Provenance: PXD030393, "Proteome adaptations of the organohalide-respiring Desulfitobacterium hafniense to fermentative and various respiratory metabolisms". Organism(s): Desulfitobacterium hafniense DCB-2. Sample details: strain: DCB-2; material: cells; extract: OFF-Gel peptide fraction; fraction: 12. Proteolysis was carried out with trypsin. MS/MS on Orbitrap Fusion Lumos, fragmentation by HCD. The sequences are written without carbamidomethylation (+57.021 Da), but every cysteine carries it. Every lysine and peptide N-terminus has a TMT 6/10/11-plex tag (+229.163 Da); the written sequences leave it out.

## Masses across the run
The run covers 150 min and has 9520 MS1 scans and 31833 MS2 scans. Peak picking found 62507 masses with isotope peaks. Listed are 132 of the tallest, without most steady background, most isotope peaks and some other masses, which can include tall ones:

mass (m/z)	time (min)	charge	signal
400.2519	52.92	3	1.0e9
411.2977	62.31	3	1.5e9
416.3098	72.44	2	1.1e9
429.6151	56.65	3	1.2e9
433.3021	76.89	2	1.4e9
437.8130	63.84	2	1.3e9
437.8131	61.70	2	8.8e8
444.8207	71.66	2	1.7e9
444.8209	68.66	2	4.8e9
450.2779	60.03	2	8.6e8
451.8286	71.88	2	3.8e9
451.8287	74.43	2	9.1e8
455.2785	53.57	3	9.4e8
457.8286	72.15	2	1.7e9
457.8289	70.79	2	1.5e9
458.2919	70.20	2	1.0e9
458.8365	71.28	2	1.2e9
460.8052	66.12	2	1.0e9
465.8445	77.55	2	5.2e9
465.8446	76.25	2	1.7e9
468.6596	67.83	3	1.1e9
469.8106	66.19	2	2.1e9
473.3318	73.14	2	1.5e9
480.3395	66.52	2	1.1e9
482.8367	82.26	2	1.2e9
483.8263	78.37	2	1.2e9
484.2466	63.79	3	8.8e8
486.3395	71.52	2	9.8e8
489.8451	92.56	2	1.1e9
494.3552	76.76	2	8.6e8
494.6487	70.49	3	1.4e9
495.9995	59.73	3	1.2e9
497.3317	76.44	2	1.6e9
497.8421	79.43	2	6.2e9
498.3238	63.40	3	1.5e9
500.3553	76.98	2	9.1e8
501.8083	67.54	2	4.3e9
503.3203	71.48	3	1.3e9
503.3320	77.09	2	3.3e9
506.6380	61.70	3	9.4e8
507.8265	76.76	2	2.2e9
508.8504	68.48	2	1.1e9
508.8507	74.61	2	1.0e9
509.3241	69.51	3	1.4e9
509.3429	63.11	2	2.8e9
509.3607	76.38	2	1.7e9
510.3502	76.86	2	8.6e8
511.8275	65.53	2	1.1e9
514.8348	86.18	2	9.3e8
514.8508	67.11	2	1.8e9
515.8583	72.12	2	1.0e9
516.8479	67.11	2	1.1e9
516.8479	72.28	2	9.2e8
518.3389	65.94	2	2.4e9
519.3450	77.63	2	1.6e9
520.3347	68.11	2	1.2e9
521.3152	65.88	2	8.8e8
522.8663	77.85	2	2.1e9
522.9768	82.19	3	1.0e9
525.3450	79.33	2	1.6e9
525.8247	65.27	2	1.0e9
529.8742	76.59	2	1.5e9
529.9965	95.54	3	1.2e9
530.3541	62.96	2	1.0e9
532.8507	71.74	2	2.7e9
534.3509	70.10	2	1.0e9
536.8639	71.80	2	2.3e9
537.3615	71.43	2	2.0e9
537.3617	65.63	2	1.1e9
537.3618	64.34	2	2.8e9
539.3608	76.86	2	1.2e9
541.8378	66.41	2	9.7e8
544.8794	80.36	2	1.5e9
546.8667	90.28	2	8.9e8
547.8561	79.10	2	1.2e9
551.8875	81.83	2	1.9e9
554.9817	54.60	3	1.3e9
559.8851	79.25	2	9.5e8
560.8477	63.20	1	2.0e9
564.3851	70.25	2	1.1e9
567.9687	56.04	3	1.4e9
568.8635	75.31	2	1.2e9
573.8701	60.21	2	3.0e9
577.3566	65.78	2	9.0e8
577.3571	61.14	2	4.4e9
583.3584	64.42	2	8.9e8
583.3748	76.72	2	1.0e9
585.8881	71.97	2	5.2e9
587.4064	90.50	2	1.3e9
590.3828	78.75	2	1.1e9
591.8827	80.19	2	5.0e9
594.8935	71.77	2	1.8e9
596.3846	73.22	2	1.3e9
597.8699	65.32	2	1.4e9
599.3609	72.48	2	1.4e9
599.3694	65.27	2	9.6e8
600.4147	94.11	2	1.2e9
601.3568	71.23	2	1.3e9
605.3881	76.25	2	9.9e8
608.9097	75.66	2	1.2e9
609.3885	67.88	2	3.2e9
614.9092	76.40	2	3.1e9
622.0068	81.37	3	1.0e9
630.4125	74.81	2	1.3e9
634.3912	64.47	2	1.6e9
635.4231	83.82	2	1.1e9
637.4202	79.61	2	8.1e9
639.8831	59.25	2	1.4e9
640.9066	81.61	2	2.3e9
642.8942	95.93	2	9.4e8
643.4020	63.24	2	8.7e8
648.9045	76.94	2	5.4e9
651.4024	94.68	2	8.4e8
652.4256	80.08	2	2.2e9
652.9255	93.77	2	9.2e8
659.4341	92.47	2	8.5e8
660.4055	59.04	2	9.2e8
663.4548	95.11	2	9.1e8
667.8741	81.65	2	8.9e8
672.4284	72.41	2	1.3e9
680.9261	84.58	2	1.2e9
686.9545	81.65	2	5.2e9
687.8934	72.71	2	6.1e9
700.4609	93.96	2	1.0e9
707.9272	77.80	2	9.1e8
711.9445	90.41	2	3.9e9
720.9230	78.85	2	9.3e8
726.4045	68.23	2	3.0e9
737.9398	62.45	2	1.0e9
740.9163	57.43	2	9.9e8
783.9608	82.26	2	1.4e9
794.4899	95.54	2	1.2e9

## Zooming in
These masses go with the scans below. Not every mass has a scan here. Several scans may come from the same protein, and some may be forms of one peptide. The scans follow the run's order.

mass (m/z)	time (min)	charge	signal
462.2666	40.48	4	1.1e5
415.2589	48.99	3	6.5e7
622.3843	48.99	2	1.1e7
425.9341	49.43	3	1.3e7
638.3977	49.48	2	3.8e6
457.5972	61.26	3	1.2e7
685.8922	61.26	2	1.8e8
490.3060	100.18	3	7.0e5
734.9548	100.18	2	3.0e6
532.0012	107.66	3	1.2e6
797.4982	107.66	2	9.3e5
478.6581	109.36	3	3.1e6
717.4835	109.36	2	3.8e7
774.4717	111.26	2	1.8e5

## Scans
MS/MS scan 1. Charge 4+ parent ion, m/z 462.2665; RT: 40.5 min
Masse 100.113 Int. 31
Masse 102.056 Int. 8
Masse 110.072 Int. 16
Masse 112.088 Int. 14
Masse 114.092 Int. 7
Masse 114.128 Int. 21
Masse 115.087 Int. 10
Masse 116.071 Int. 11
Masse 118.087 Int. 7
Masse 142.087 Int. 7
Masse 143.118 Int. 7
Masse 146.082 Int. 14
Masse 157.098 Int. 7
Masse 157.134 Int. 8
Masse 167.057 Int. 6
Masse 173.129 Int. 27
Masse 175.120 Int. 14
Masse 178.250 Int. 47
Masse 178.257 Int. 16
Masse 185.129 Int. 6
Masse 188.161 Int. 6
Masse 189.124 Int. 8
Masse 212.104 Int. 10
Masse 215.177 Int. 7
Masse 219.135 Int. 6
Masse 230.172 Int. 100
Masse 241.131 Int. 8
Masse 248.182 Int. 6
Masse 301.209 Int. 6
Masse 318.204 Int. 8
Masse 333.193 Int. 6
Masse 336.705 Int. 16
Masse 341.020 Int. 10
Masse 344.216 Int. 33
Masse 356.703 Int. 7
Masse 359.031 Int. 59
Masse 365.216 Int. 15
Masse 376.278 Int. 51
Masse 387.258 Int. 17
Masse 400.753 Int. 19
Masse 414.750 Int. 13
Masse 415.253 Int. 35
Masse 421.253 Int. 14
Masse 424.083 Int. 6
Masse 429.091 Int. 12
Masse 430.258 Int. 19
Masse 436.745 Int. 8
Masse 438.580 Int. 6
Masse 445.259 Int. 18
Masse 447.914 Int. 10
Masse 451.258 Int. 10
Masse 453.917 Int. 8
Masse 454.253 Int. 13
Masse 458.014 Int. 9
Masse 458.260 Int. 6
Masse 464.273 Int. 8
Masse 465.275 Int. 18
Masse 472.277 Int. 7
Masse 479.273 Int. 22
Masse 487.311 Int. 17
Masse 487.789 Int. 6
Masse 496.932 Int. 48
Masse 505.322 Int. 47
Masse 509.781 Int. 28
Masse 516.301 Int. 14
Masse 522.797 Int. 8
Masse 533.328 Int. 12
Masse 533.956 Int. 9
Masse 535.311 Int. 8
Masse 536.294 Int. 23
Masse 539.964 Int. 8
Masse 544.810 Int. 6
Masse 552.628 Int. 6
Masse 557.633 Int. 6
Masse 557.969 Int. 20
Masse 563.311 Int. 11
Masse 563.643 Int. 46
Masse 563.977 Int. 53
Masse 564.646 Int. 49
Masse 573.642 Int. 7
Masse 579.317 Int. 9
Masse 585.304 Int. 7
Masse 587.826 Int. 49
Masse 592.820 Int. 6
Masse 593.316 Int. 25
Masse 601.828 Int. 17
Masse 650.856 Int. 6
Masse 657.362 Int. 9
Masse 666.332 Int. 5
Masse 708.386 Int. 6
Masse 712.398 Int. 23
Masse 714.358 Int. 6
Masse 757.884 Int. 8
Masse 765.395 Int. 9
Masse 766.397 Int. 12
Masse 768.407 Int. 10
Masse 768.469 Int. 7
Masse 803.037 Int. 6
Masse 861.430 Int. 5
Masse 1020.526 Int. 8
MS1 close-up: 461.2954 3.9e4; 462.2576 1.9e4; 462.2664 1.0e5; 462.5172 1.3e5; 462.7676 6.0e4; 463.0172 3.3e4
Labelled peaks:
376.278  y1+ +K
505.322  y2+ +E
445.259  y5++ +NNR
509.781  y6++ +E
587.826  y8++ +GV
344.216  b1+ +N
415.253  b2+ +A
516.301  b3+ +T
336.705  b4++ +R
365.216  b5++ +G
414.750  b6++ +V
479.273  b7++ +E
536.294  b8++ +N
593.316  b9++ +N
447.914  b10+++ +R
487.311  y2-H2O+
436.745  y5-NH3++
579.317  y8-NH3++
657.362  y9-NH3++
712.398  b5-NH3+
356.703  b5-NH3++
387.258  a2+
458.014  parent-NH3++++
102.056  E immonium
112.088  R-NH3 immonium
230.172  cleaved tag
Call: NATRGVENNREK, 0.99
From: Nucleotide sugar dehydrogenase (Dhaf_4504, B8FWK7)

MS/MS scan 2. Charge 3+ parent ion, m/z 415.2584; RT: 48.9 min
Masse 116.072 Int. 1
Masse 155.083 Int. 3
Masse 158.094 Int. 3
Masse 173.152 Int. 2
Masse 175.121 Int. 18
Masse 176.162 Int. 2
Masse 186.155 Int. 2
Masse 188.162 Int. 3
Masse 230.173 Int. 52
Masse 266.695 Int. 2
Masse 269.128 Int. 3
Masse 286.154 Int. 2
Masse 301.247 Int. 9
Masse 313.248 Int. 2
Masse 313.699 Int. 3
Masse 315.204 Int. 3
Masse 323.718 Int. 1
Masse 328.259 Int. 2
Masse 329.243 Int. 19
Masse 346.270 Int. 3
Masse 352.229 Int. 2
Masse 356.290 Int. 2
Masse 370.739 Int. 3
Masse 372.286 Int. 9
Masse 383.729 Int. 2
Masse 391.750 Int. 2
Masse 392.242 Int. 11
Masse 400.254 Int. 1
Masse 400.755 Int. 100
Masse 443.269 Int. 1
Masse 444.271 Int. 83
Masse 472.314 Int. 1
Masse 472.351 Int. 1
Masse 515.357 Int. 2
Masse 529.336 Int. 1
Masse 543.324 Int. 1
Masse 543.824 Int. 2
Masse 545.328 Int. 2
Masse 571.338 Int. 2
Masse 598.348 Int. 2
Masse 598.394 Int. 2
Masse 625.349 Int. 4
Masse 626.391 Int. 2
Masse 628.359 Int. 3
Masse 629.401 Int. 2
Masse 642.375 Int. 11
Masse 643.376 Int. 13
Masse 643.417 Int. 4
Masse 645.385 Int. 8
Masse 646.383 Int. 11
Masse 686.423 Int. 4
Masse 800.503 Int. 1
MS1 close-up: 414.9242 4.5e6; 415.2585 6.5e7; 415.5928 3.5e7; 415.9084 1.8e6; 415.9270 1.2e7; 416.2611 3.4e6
Labelled peaks:
175.121  y1+ +R
266.695  y2++ +K
323.718  y3++ +N
352.229  y4++ +G
800.503  y5+ +P
400.755  y5++
329.243  b1+ +V
444.271  b2+ +D
598.348  b4+ +PG
158.094  y1-NH3+
515.357  y2-NH3+
629.401  y3-NH3+
315.204  y3-NH3++
686.423  y4-NH3+
392.242  y5-NH3++
301.247  a1+
155.083  internal PG
269.128  internal PGN
472.314  internal NK
529.336  internal GNK
626.391  internal PGNK
230.173  cleaved tag
Call: VDPGNKR, 0.99
From: Nucleotide sugar dehydrogenase (Dhaf_4504, B8FWK7)

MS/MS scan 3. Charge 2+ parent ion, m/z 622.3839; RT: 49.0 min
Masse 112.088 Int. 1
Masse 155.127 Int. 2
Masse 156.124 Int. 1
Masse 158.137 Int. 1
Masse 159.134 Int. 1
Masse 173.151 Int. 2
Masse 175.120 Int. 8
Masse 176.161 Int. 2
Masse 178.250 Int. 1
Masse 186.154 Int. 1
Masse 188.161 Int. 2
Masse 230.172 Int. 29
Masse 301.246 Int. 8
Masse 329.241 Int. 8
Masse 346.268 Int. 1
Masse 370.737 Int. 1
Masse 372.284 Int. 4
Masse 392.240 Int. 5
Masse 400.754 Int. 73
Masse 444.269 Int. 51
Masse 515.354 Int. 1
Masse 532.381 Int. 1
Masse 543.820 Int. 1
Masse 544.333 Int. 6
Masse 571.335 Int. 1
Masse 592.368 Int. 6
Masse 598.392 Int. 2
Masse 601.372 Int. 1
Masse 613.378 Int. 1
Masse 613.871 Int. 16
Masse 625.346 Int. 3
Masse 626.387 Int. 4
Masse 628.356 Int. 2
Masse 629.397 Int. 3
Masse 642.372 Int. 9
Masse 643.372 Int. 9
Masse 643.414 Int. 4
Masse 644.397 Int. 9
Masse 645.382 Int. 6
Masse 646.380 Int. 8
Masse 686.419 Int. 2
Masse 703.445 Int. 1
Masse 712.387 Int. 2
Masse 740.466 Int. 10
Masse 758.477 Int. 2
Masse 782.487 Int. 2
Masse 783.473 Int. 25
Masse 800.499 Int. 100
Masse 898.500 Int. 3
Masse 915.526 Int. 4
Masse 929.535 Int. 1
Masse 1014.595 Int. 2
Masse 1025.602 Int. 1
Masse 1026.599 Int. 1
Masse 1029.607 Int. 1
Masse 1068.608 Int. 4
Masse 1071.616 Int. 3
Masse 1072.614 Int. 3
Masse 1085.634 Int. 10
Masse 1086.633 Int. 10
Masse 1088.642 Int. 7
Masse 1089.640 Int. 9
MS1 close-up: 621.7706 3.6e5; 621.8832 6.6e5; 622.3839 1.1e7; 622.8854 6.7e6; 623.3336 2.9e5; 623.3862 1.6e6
Same neutral mass as scan 2, at another charge and at about the same time. Recurring here: scan 2's b1+, b2+, y1+, y5+ and y5++.
Labelled peaks:
175.120  y1+ +R
532.381  y2+ +K
703.445  y4+ +GN
800.499  y5+ +P
400.754  y5++
915.526  y6+ +D
329.241  b1+ +V
444.269  b2+ +D
712.387  b5+ +PGN
515.354  y2-NH3+
629.397  y3-NH3+
686.419  y4-NH3+
783.473  y5-NH3+
392.240  y5-NH3++
898.500  y6-NH3+
301.246  a1+
613.378  parent-H2O++
613.871  parent-NH3++
626.387  internal PGNK
112.088  R-NH3 immonium
230.172  cleaved tag
Call: VDPGNKR, 0.99
From: Nucleotide sugar dehydrogenase (Dhaf_4504, B8FWK7)

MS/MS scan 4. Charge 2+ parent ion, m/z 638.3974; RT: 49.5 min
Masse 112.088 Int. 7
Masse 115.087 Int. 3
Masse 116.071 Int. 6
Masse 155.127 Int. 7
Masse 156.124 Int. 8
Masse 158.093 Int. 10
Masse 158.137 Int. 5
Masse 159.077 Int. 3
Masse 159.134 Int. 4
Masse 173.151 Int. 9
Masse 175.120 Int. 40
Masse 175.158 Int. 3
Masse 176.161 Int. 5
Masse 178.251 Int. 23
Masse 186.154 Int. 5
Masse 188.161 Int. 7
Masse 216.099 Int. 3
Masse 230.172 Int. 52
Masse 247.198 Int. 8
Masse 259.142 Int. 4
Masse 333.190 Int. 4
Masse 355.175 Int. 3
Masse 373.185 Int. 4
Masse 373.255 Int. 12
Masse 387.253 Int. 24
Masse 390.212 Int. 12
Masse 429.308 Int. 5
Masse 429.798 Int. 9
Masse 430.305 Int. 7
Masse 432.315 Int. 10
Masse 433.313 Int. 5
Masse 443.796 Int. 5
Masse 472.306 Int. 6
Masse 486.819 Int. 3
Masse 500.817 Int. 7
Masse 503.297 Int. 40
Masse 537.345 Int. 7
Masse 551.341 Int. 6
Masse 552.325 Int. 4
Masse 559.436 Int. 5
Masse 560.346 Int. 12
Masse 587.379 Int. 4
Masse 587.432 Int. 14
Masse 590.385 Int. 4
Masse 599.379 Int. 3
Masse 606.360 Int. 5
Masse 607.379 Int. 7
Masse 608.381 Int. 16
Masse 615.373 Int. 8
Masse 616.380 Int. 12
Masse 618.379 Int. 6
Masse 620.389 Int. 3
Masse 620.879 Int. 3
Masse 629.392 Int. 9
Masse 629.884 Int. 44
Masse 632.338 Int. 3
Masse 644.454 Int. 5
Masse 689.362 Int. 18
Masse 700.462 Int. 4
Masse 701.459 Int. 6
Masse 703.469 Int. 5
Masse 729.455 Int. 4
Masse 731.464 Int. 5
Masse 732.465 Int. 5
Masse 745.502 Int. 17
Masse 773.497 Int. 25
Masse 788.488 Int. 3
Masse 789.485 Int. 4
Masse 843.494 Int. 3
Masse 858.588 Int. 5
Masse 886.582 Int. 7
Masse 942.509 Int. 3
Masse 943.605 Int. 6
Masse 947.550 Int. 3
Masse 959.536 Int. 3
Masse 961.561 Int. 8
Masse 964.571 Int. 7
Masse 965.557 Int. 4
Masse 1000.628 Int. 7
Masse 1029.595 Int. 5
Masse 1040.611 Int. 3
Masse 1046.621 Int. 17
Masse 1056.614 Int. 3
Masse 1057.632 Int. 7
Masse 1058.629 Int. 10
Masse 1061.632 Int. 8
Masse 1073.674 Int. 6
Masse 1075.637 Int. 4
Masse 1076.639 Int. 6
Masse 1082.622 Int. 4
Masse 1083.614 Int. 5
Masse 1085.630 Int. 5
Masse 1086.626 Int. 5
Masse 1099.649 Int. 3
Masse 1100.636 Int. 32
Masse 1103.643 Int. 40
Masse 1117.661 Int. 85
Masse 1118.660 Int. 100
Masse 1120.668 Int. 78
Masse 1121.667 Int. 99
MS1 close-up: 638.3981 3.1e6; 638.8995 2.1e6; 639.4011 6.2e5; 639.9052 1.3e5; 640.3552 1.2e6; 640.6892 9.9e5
Labelled peaks:
175.120  y1+ +R
333.190  y3+ +GT
390.212  y4+ +G
503.297  y5+ +I
632.338  y6+ +E
689.362  y7+ +G
587.432  b1+ +K
644.454  b2+ +G
773.497  b3+ +E
886.582  b4+ +I
443.796  b4++
943.605  b5+ +G
472.306  b5++
1000.628  b6+ +G
500.817  b6++
551.341  b7++ +T
158.093  y1-NH3+
259.142  y2-NH3+
373.185  y4-NH3+
559.436  a1+
745.502  a3+
858.588  a4+
629.392  parent-H2O++
629.884  parent-NH3++
216.099  internal GGT
112.088  R-NH3 immonium
230.172  cleaved tag
Call: KGEIGGTR, 0.99
From: SMC domain protein (Dhaf_0103, B8FY67)

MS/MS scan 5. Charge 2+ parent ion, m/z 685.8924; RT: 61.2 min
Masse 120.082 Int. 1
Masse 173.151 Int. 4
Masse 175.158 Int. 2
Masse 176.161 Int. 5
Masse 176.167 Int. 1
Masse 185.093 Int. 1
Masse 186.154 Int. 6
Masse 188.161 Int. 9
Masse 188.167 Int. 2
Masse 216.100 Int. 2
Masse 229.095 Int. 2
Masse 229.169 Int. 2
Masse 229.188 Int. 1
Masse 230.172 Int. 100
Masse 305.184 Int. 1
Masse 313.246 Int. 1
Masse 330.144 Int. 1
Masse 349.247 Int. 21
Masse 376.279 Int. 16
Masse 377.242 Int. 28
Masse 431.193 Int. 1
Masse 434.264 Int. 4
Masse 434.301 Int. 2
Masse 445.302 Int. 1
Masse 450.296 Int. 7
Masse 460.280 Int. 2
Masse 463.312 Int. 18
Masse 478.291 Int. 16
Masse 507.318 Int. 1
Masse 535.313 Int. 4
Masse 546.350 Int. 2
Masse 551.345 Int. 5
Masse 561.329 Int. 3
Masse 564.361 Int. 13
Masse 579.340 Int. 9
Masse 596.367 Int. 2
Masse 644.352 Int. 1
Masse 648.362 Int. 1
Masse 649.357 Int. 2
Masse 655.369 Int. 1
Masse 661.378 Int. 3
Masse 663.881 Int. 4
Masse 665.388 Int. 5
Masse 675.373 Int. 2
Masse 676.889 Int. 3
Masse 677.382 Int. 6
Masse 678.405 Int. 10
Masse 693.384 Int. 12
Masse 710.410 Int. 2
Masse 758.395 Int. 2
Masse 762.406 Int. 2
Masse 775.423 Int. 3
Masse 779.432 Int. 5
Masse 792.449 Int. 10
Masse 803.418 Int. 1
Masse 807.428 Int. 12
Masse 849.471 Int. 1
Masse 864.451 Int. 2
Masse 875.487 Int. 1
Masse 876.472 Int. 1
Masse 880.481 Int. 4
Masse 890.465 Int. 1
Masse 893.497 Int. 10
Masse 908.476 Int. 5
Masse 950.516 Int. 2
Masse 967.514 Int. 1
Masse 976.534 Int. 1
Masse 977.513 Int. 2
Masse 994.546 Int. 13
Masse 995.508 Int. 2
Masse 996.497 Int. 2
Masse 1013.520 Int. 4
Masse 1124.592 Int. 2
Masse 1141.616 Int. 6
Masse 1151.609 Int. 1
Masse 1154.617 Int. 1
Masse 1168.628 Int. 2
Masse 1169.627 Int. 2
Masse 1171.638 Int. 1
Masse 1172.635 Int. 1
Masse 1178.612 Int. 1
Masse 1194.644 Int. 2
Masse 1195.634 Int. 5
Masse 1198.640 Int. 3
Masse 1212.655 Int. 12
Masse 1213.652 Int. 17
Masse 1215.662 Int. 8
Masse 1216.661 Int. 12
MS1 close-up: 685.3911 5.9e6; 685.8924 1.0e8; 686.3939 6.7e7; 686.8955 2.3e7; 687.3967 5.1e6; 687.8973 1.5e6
Labelled peaks:
376.279  y1+ +K
463.312  y2+ +S
564.361  y3+ +T
678.405  y4+ +N
792.449  y5+ +N
893.497  y6+ +T
994.546  y7+ +T
377.242  b1+ +F
478.291  b2+ +T
579.340  b3+ +T
693.384  b4+ +N
807.428  b5+ +N
908.476  b6+ +T
995.508  b7+ +S
445.302  y2-H2O+
546.350  y3-H2O+
661.378  y4-NH3+
775.423  y5-NH3+
875.487  y6-H2O+
876.472  y6-NH3+
976.534  y7-H2O+
977.513  y7-NH3+
460.280  b2-H2O+
561.329  b3-H2O+
675.373  b4-H2O+
890.465  b6-H2O+
349.247  a1+
450.296  a2+
551.345  a3+
665.388  a4+
779.432  a5+
880.481  a6+
967.514  a7+
676.889  parent-H2O++
677.382  parent-NH3++
216.100  internal TN
229.095  internal NN
330.144  internal TNN
431.193  internal TTNN
120.082  F immonium
230.172  cleaved tag
Call: FTTNNTSK, 0.99
From: Nucleotide sugar dehydrogenase (Dhaf_4504, B8FWK7)

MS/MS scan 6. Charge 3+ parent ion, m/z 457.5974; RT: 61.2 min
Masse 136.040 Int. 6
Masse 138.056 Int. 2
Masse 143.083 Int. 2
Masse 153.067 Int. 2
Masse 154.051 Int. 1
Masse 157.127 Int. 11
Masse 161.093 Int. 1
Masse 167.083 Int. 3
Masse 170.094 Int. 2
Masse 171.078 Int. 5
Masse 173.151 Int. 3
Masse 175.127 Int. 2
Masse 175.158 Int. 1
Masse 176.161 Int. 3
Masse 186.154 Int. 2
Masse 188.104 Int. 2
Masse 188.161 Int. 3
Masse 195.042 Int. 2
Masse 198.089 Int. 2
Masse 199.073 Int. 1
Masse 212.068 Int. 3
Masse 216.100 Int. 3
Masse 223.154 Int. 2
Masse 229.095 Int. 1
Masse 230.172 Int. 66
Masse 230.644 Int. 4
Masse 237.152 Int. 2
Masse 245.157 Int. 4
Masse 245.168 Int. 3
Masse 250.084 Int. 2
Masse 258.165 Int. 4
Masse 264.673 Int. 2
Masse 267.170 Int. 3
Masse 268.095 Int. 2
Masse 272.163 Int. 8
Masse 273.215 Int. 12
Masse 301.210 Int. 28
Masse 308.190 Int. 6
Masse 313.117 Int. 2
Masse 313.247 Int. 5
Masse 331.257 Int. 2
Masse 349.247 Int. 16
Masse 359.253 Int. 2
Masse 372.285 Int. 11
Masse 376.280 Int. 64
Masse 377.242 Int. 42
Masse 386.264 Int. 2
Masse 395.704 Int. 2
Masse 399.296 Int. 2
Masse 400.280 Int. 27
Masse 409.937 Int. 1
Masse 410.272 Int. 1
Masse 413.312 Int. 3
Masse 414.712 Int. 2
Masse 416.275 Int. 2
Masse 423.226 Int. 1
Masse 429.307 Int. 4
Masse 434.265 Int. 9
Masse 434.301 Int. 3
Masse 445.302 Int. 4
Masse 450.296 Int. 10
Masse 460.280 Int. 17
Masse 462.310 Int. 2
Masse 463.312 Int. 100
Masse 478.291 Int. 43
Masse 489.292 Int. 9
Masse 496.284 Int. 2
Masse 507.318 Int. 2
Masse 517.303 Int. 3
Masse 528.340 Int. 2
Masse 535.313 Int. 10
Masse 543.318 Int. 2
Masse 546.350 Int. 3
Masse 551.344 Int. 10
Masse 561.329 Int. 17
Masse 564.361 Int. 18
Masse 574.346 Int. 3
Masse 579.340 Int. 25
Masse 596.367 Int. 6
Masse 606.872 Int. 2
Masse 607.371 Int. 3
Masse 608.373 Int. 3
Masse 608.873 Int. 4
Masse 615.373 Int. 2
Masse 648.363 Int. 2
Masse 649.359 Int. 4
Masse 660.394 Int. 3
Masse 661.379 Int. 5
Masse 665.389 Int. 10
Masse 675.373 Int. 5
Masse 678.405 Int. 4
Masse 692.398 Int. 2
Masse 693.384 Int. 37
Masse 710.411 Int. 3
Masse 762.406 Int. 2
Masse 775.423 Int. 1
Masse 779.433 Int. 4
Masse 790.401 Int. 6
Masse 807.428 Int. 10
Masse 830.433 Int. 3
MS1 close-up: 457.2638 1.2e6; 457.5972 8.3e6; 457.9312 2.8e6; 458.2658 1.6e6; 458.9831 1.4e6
Same neutral mass as scan 5, in a different charge state and at about the same time. Shared peaks include scan 5's b2+, b3+, b4+, b5+, y1+, y2+, y3+ and y4+.
Labelled peaks:
376.280  y1+ +K
463.312  y2+ +S
564.361  y3+ +T
678.405  y4+ +N
377.242  b1+ +F
478.291  b2+ +T
579.340  b3+ +T
693.384  b4+ +N
807.428  b5+ +N
359.253  y1-NH3+
445.302  y2-H2O+
223.154  y2-H2O++
546.350  y3-H2O+
660.394  y4-H2O+
661.379  y4-NH3+
775.423  y5-NH3+
460.280  b2-H2O+
561.329  b3-H2O+
675.373  b4-H2O+
790.401  b5-NH3+
349.247  a1+
450.296  a2+
551.344  a3+
665.389  a4+
779.433  a5+
188.104  internal TN-CO
198.089  internal TN-H2O
216.100  internal TN
229.095  internal NN
230.172  cleaved tag
Call: FTTNNTSK, 0.99
From: Nucleotide sugar dehydrogenase (Dhaf_4504, B8FWK7)

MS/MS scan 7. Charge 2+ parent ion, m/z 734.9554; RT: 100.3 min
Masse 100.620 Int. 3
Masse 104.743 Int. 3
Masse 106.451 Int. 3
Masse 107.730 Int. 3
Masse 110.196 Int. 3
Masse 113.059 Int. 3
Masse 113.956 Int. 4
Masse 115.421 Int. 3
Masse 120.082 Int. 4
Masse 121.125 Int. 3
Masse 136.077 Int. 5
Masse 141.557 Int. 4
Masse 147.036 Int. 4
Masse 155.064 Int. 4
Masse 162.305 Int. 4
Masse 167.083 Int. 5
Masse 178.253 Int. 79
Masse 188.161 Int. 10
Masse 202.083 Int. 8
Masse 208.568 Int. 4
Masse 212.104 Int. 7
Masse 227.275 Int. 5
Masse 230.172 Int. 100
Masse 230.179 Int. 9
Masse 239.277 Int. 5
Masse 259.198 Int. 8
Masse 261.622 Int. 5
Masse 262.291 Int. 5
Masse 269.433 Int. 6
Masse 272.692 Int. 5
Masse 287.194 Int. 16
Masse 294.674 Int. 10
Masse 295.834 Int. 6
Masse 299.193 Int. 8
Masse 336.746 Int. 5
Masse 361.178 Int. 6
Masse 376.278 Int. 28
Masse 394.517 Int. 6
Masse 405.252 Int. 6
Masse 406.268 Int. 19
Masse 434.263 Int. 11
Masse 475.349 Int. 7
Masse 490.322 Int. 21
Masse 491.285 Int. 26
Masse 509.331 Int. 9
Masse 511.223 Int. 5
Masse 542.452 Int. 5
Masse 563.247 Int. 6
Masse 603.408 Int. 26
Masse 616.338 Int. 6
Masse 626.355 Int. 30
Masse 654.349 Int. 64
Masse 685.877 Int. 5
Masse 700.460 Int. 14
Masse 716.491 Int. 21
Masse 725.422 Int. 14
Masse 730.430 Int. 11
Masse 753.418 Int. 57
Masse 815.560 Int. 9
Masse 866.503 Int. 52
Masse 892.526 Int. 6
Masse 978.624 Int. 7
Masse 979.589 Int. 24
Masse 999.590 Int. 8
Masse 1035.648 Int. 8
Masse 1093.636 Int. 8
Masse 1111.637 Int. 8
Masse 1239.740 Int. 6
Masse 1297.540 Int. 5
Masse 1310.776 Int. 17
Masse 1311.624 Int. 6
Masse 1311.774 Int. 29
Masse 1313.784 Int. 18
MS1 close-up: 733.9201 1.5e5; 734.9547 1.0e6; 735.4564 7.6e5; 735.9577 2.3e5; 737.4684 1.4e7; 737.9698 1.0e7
Labelled peaks:
376.278  y1+ +K
490.322  y2+ +N
603.408  y3+ +I
716.491  y4+ +L
815.560  y5+ +V
978.624  y6+ +Y
1035.648  y7+ +G
287.194  b1+ +G
434.263  b2+ +F
491.285  b3+ +G
654.349  b4+ +Y
753.418  b5+ +V
866.503  b6+ +L
979.589  b7+ +I
1093.636  b8+ +N
259.198  a1+
406.268  a2+
626.355  a4+
725.422  a5+
120.082  F immonium
136.077  Y immonium
230.172  cleaved tag
Call: GFGYVLINK, 0.99
From: Prolyl aminopeptidase (Dhaf_2363, B8FTF8)

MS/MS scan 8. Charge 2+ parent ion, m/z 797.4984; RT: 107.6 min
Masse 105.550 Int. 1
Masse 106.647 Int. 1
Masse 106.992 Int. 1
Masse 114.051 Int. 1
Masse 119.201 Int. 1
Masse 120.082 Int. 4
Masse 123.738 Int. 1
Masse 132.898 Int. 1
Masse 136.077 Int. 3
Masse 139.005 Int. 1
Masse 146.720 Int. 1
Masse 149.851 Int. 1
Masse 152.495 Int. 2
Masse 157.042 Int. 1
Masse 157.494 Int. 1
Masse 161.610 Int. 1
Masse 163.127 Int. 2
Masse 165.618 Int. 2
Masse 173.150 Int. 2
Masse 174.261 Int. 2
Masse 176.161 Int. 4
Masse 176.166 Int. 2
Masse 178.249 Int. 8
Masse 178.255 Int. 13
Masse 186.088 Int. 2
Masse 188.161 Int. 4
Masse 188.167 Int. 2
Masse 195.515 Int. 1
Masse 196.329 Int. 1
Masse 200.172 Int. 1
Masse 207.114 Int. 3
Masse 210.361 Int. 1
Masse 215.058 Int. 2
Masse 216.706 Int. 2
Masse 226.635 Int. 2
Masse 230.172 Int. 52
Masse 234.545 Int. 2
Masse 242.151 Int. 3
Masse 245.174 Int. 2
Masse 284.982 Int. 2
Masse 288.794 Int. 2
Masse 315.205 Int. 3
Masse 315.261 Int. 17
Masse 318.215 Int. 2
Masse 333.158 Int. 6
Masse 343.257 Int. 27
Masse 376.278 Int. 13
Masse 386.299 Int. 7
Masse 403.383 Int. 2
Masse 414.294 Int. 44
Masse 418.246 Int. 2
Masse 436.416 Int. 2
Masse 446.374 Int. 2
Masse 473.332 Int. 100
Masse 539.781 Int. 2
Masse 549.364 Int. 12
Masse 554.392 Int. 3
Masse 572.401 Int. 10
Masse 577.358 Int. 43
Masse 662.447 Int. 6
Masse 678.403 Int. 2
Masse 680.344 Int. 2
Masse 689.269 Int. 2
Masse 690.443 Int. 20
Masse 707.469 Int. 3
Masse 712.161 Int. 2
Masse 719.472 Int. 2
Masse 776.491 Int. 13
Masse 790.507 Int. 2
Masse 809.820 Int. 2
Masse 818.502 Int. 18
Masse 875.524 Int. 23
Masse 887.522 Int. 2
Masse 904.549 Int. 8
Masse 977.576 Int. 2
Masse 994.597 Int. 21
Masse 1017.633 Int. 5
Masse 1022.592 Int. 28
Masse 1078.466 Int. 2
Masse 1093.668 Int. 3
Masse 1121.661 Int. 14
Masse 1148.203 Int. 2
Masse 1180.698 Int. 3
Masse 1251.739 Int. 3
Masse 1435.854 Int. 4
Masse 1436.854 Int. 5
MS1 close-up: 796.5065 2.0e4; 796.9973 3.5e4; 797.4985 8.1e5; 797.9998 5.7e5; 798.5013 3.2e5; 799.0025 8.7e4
Labelled peaks:
376.278  y1+ +K
473.332  y2+ +P
572.401  y3+ +V
719.472  y4+ +F
776.491  y5+ +G
904.549  y6+ +Q
1017.633  y7+ +I
1180.698  y8+ +Y
1251.739  y9+ +A
343.257  b1+ +L
414.294  b2+ +A
577.358  b3+ +Y
690.443  b4+ +I
818.502  b5+ +Q
875.524  b6+ +G
1022.592  b7+ +F
1121.661  b8+ +V
554.392  y3-H2O+
887.522  y6-NH3+
315.261  a1+
386.299  a2+
549.364  a3+
662.447  a4+
790.507  a5+
994.597  a7+
1093.668  a8+
186.088  internal QG
242.151  internal IQ
333.158  internal QGF
120.082  F immonium
136.077  Y immonium
230.172  cleaved tag
Call: LAYIQGFVPK, 0.99
From: DNA alkylation repair protein (Dhaf_2175, B8FSJ8)

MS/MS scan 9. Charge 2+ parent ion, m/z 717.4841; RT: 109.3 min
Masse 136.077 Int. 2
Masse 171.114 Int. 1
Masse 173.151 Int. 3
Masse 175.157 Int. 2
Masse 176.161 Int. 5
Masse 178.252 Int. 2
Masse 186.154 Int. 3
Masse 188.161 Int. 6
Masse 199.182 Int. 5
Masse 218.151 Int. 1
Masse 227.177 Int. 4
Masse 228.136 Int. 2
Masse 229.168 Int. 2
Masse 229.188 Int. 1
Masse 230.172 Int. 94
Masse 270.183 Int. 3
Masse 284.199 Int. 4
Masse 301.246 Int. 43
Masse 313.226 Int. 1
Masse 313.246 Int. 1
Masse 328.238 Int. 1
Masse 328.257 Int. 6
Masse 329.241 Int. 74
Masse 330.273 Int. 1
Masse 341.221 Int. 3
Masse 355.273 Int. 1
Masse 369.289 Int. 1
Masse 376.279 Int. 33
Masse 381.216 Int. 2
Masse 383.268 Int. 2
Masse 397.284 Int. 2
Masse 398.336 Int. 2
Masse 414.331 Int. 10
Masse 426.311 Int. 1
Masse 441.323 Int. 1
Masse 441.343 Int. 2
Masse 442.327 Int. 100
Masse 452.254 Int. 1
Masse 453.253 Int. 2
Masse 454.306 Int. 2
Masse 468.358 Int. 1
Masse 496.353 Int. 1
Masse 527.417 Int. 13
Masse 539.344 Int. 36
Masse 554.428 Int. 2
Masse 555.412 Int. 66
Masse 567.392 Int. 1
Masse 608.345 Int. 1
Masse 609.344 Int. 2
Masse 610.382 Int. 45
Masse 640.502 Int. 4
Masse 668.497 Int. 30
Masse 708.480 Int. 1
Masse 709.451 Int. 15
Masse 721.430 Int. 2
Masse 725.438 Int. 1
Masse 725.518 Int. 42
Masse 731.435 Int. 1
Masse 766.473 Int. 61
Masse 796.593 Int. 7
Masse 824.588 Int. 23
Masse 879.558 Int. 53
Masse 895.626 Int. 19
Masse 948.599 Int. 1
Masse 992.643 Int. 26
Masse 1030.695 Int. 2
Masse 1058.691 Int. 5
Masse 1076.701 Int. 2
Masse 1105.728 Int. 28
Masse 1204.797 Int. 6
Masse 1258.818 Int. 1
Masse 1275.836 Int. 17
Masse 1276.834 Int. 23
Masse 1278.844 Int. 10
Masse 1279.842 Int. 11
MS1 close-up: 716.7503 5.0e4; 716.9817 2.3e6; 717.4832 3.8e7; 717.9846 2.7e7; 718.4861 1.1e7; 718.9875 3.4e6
Labelled peaks:
376.279  y1+ +K
539.344  y2+ +Y
610.382  y3+ +A
709.451  y4+ +V
766.473  y5+ +G
879.558  y6+ +L
992.643  y7+ +I
1105.728  y8+ +L
329.241  b1+ +V
442.327  b2+ +L
555.412  b3+ +I
668.497  b4+ +L
725.518  b5+ +G
824.588  b6+ +V
895.626  b7+ +A
1058.691  b8+ +Y
301.246  a1+
414.331  a2+
527.417  a3+
640.502  a4+
796.593  a6+
1030.695  a8+
708.480  parent-H2O++
171.114  internal LG
199.182  internal LI-CO
227.177  internal LI
228.136  internal GVA
270.183  internal LGV
284.199  internal ILG
341.221  internal LGVA
383.268  internal ILGV
397.284  internal LILG
136.077  Y immonium
230.172  cleaved tag
Call: VLILGVAYK, 0.99
From: Nucleotide sugar dehydrogenase (Dhaf_4504, B8FWK7)

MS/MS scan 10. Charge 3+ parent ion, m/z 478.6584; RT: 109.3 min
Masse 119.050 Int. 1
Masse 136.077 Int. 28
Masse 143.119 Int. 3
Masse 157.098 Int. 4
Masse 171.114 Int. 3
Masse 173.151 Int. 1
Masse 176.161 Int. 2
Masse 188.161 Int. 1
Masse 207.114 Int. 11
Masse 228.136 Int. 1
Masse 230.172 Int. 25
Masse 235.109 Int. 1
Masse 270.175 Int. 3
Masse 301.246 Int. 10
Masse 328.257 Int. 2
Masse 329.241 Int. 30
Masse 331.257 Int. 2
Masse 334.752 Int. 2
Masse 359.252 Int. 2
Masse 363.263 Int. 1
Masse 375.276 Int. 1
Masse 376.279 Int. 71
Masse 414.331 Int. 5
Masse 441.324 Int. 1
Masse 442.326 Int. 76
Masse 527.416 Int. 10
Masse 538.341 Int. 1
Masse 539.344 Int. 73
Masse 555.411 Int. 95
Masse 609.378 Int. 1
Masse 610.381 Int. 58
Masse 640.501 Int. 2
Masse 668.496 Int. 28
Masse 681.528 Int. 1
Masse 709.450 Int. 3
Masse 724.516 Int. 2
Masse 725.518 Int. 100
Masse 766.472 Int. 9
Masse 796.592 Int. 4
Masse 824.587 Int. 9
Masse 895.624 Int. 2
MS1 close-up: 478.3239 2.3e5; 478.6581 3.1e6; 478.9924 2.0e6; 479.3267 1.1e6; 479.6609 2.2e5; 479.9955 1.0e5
Same neutral mass as scan 9, at another charge and at about the same time. Recurring here: that scan's b5+, b6+, b7+, y1+, y2+, y3+, y4+ and y5+.
Labelled peaks:
376.279  y1+ +K
539.344  y2+ +Y
270.175  y2++
610.381  y3+ +A
709.450  y4+ +V
766.472  y5+ +G
329.241  b1+ +V
442.326  b2+ +L
555.411  b3+ +I
668.496  b4+ +L
725.518  b5+ +G
824.587  b6+ +V
895.624  b7+ +A
359.252  y1-NH3+
301.246  a1+
414.331  a2+
527.416  a3+
640.501  a4+
796.592  a6+
143.119  internal LG-CO
157.098  internal GV
171.114  internal LG
207.114  internal AY-CO
228.136  internal GVA
235.109  internal AY
136.077  Y immonium
230.172  cleaved tag
Call: VLILGVAYK, 0.99
From: Nucleotide sugar dehydrogenase (Dhaf_4504, B8FWK7)

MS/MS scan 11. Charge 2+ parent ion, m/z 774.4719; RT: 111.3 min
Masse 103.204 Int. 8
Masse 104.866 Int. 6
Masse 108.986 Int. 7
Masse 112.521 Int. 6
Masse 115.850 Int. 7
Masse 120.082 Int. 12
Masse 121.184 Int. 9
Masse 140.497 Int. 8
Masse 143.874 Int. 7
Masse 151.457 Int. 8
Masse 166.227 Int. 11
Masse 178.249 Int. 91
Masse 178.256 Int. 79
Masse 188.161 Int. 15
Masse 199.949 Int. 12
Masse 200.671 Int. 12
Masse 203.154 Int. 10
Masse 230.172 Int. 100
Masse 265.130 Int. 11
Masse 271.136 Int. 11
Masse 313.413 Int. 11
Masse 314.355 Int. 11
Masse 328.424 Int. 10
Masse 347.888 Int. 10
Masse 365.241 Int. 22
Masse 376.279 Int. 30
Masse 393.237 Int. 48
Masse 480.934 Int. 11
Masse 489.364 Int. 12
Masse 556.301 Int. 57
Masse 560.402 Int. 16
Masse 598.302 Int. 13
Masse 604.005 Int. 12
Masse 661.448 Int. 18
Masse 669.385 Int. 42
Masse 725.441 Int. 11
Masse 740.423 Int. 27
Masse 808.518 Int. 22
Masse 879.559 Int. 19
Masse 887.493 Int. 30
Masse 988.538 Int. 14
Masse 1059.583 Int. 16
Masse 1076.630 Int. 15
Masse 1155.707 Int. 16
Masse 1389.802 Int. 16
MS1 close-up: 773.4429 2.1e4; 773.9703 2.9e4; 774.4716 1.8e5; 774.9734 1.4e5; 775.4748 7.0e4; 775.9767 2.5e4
Labelled peaks:
376.279  y1+ +K
489.364  y2+ +L
560.402  y3+ +A
661.448  y4+ +T
808.518  y5+ +F
879.559  y6+ +A
1155.707  y8+ +YL
393.237  b1+ +Y
556.301  b2+ +Y
669.385  b3+ +L
740.423  b4+ +A
887.493  b5+ +F
988.538  b6+ +T
1059.583  b7+ +A
365.241  a1+
120.082  F immonium
230.172  cleaved tag
Call: YYLAFTALK, 0.99
From: SMC domain protein (Dhaf_0103, B8FY67)

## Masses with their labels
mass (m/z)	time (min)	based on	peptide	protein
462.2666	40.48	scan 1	NATRGVENNREK	Nucleotide sugar dehydrogenase (B8FWK7)
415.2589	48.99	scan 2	VDPGNKR	Nucleotide sugar dehydrogenase (B8FWK7)
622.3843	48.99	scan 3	VDPGNKR	Nucleotide sugar dehydrogenase (B8FWK7)
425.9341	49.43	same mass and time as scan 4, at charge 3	KGEIGGTR	SMC domain protein (B8FY67)
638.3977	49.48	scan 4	KGEIGGTR	SMC domain protein (B8FY67)
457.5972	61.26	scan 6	FTTNNTSK	Nucleotide sugar dehydrogenase (B8FWK7)
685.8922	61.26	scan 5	FTTNNTSK	Nucleotide sugar dehydrogenase (B8FWK7)
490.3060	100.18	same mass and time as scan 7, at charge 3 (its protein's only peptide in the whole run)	GFGYVLINK	Prolyl aminopeptidase (B8FTF8) (rests on one peptide)
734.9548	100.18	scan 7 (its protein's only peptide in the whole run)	GFGYVLINK	Prolyl aminopeptidase (B8FTF8) (rests on one peptide)
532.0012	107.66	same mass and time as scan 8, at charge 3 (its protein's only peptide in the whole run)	LAYIQGFVPK	DNA alkylation repair protein (B8FSJ8) (rests on one peptide)
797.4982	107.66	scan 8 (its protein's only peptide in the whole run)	LAYIQGFVPK	DNA alkylation repair protein (B8FSJ8) (rests on one peptide)
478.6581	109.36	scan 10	VLILGVAYK	Nucleotide sugar dehydrogenase (B8FWK7)
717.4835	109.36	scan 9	VLILGVAYK	Nucleotide sugar dehydrogenase (B8FWK7)
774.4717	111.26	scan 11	YYLAFTALK	SMC domain protein (B8FY67)

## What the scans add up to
- Scans 1, 2, 3, 5, 6, 9 and 10: 4 peptides of Nucleotide sugar dehydrogenase (Dhaf_4504, B8FWK7). These scans cover residues 179-193, 341-349 and 436-447 of its 451 residues.
- Scans 4 and 11: 2 peptides of SMC domain protein (Dhaf_0103, B8FY67). These scans cover residues 102-110 and 387-394 of its 395 residues.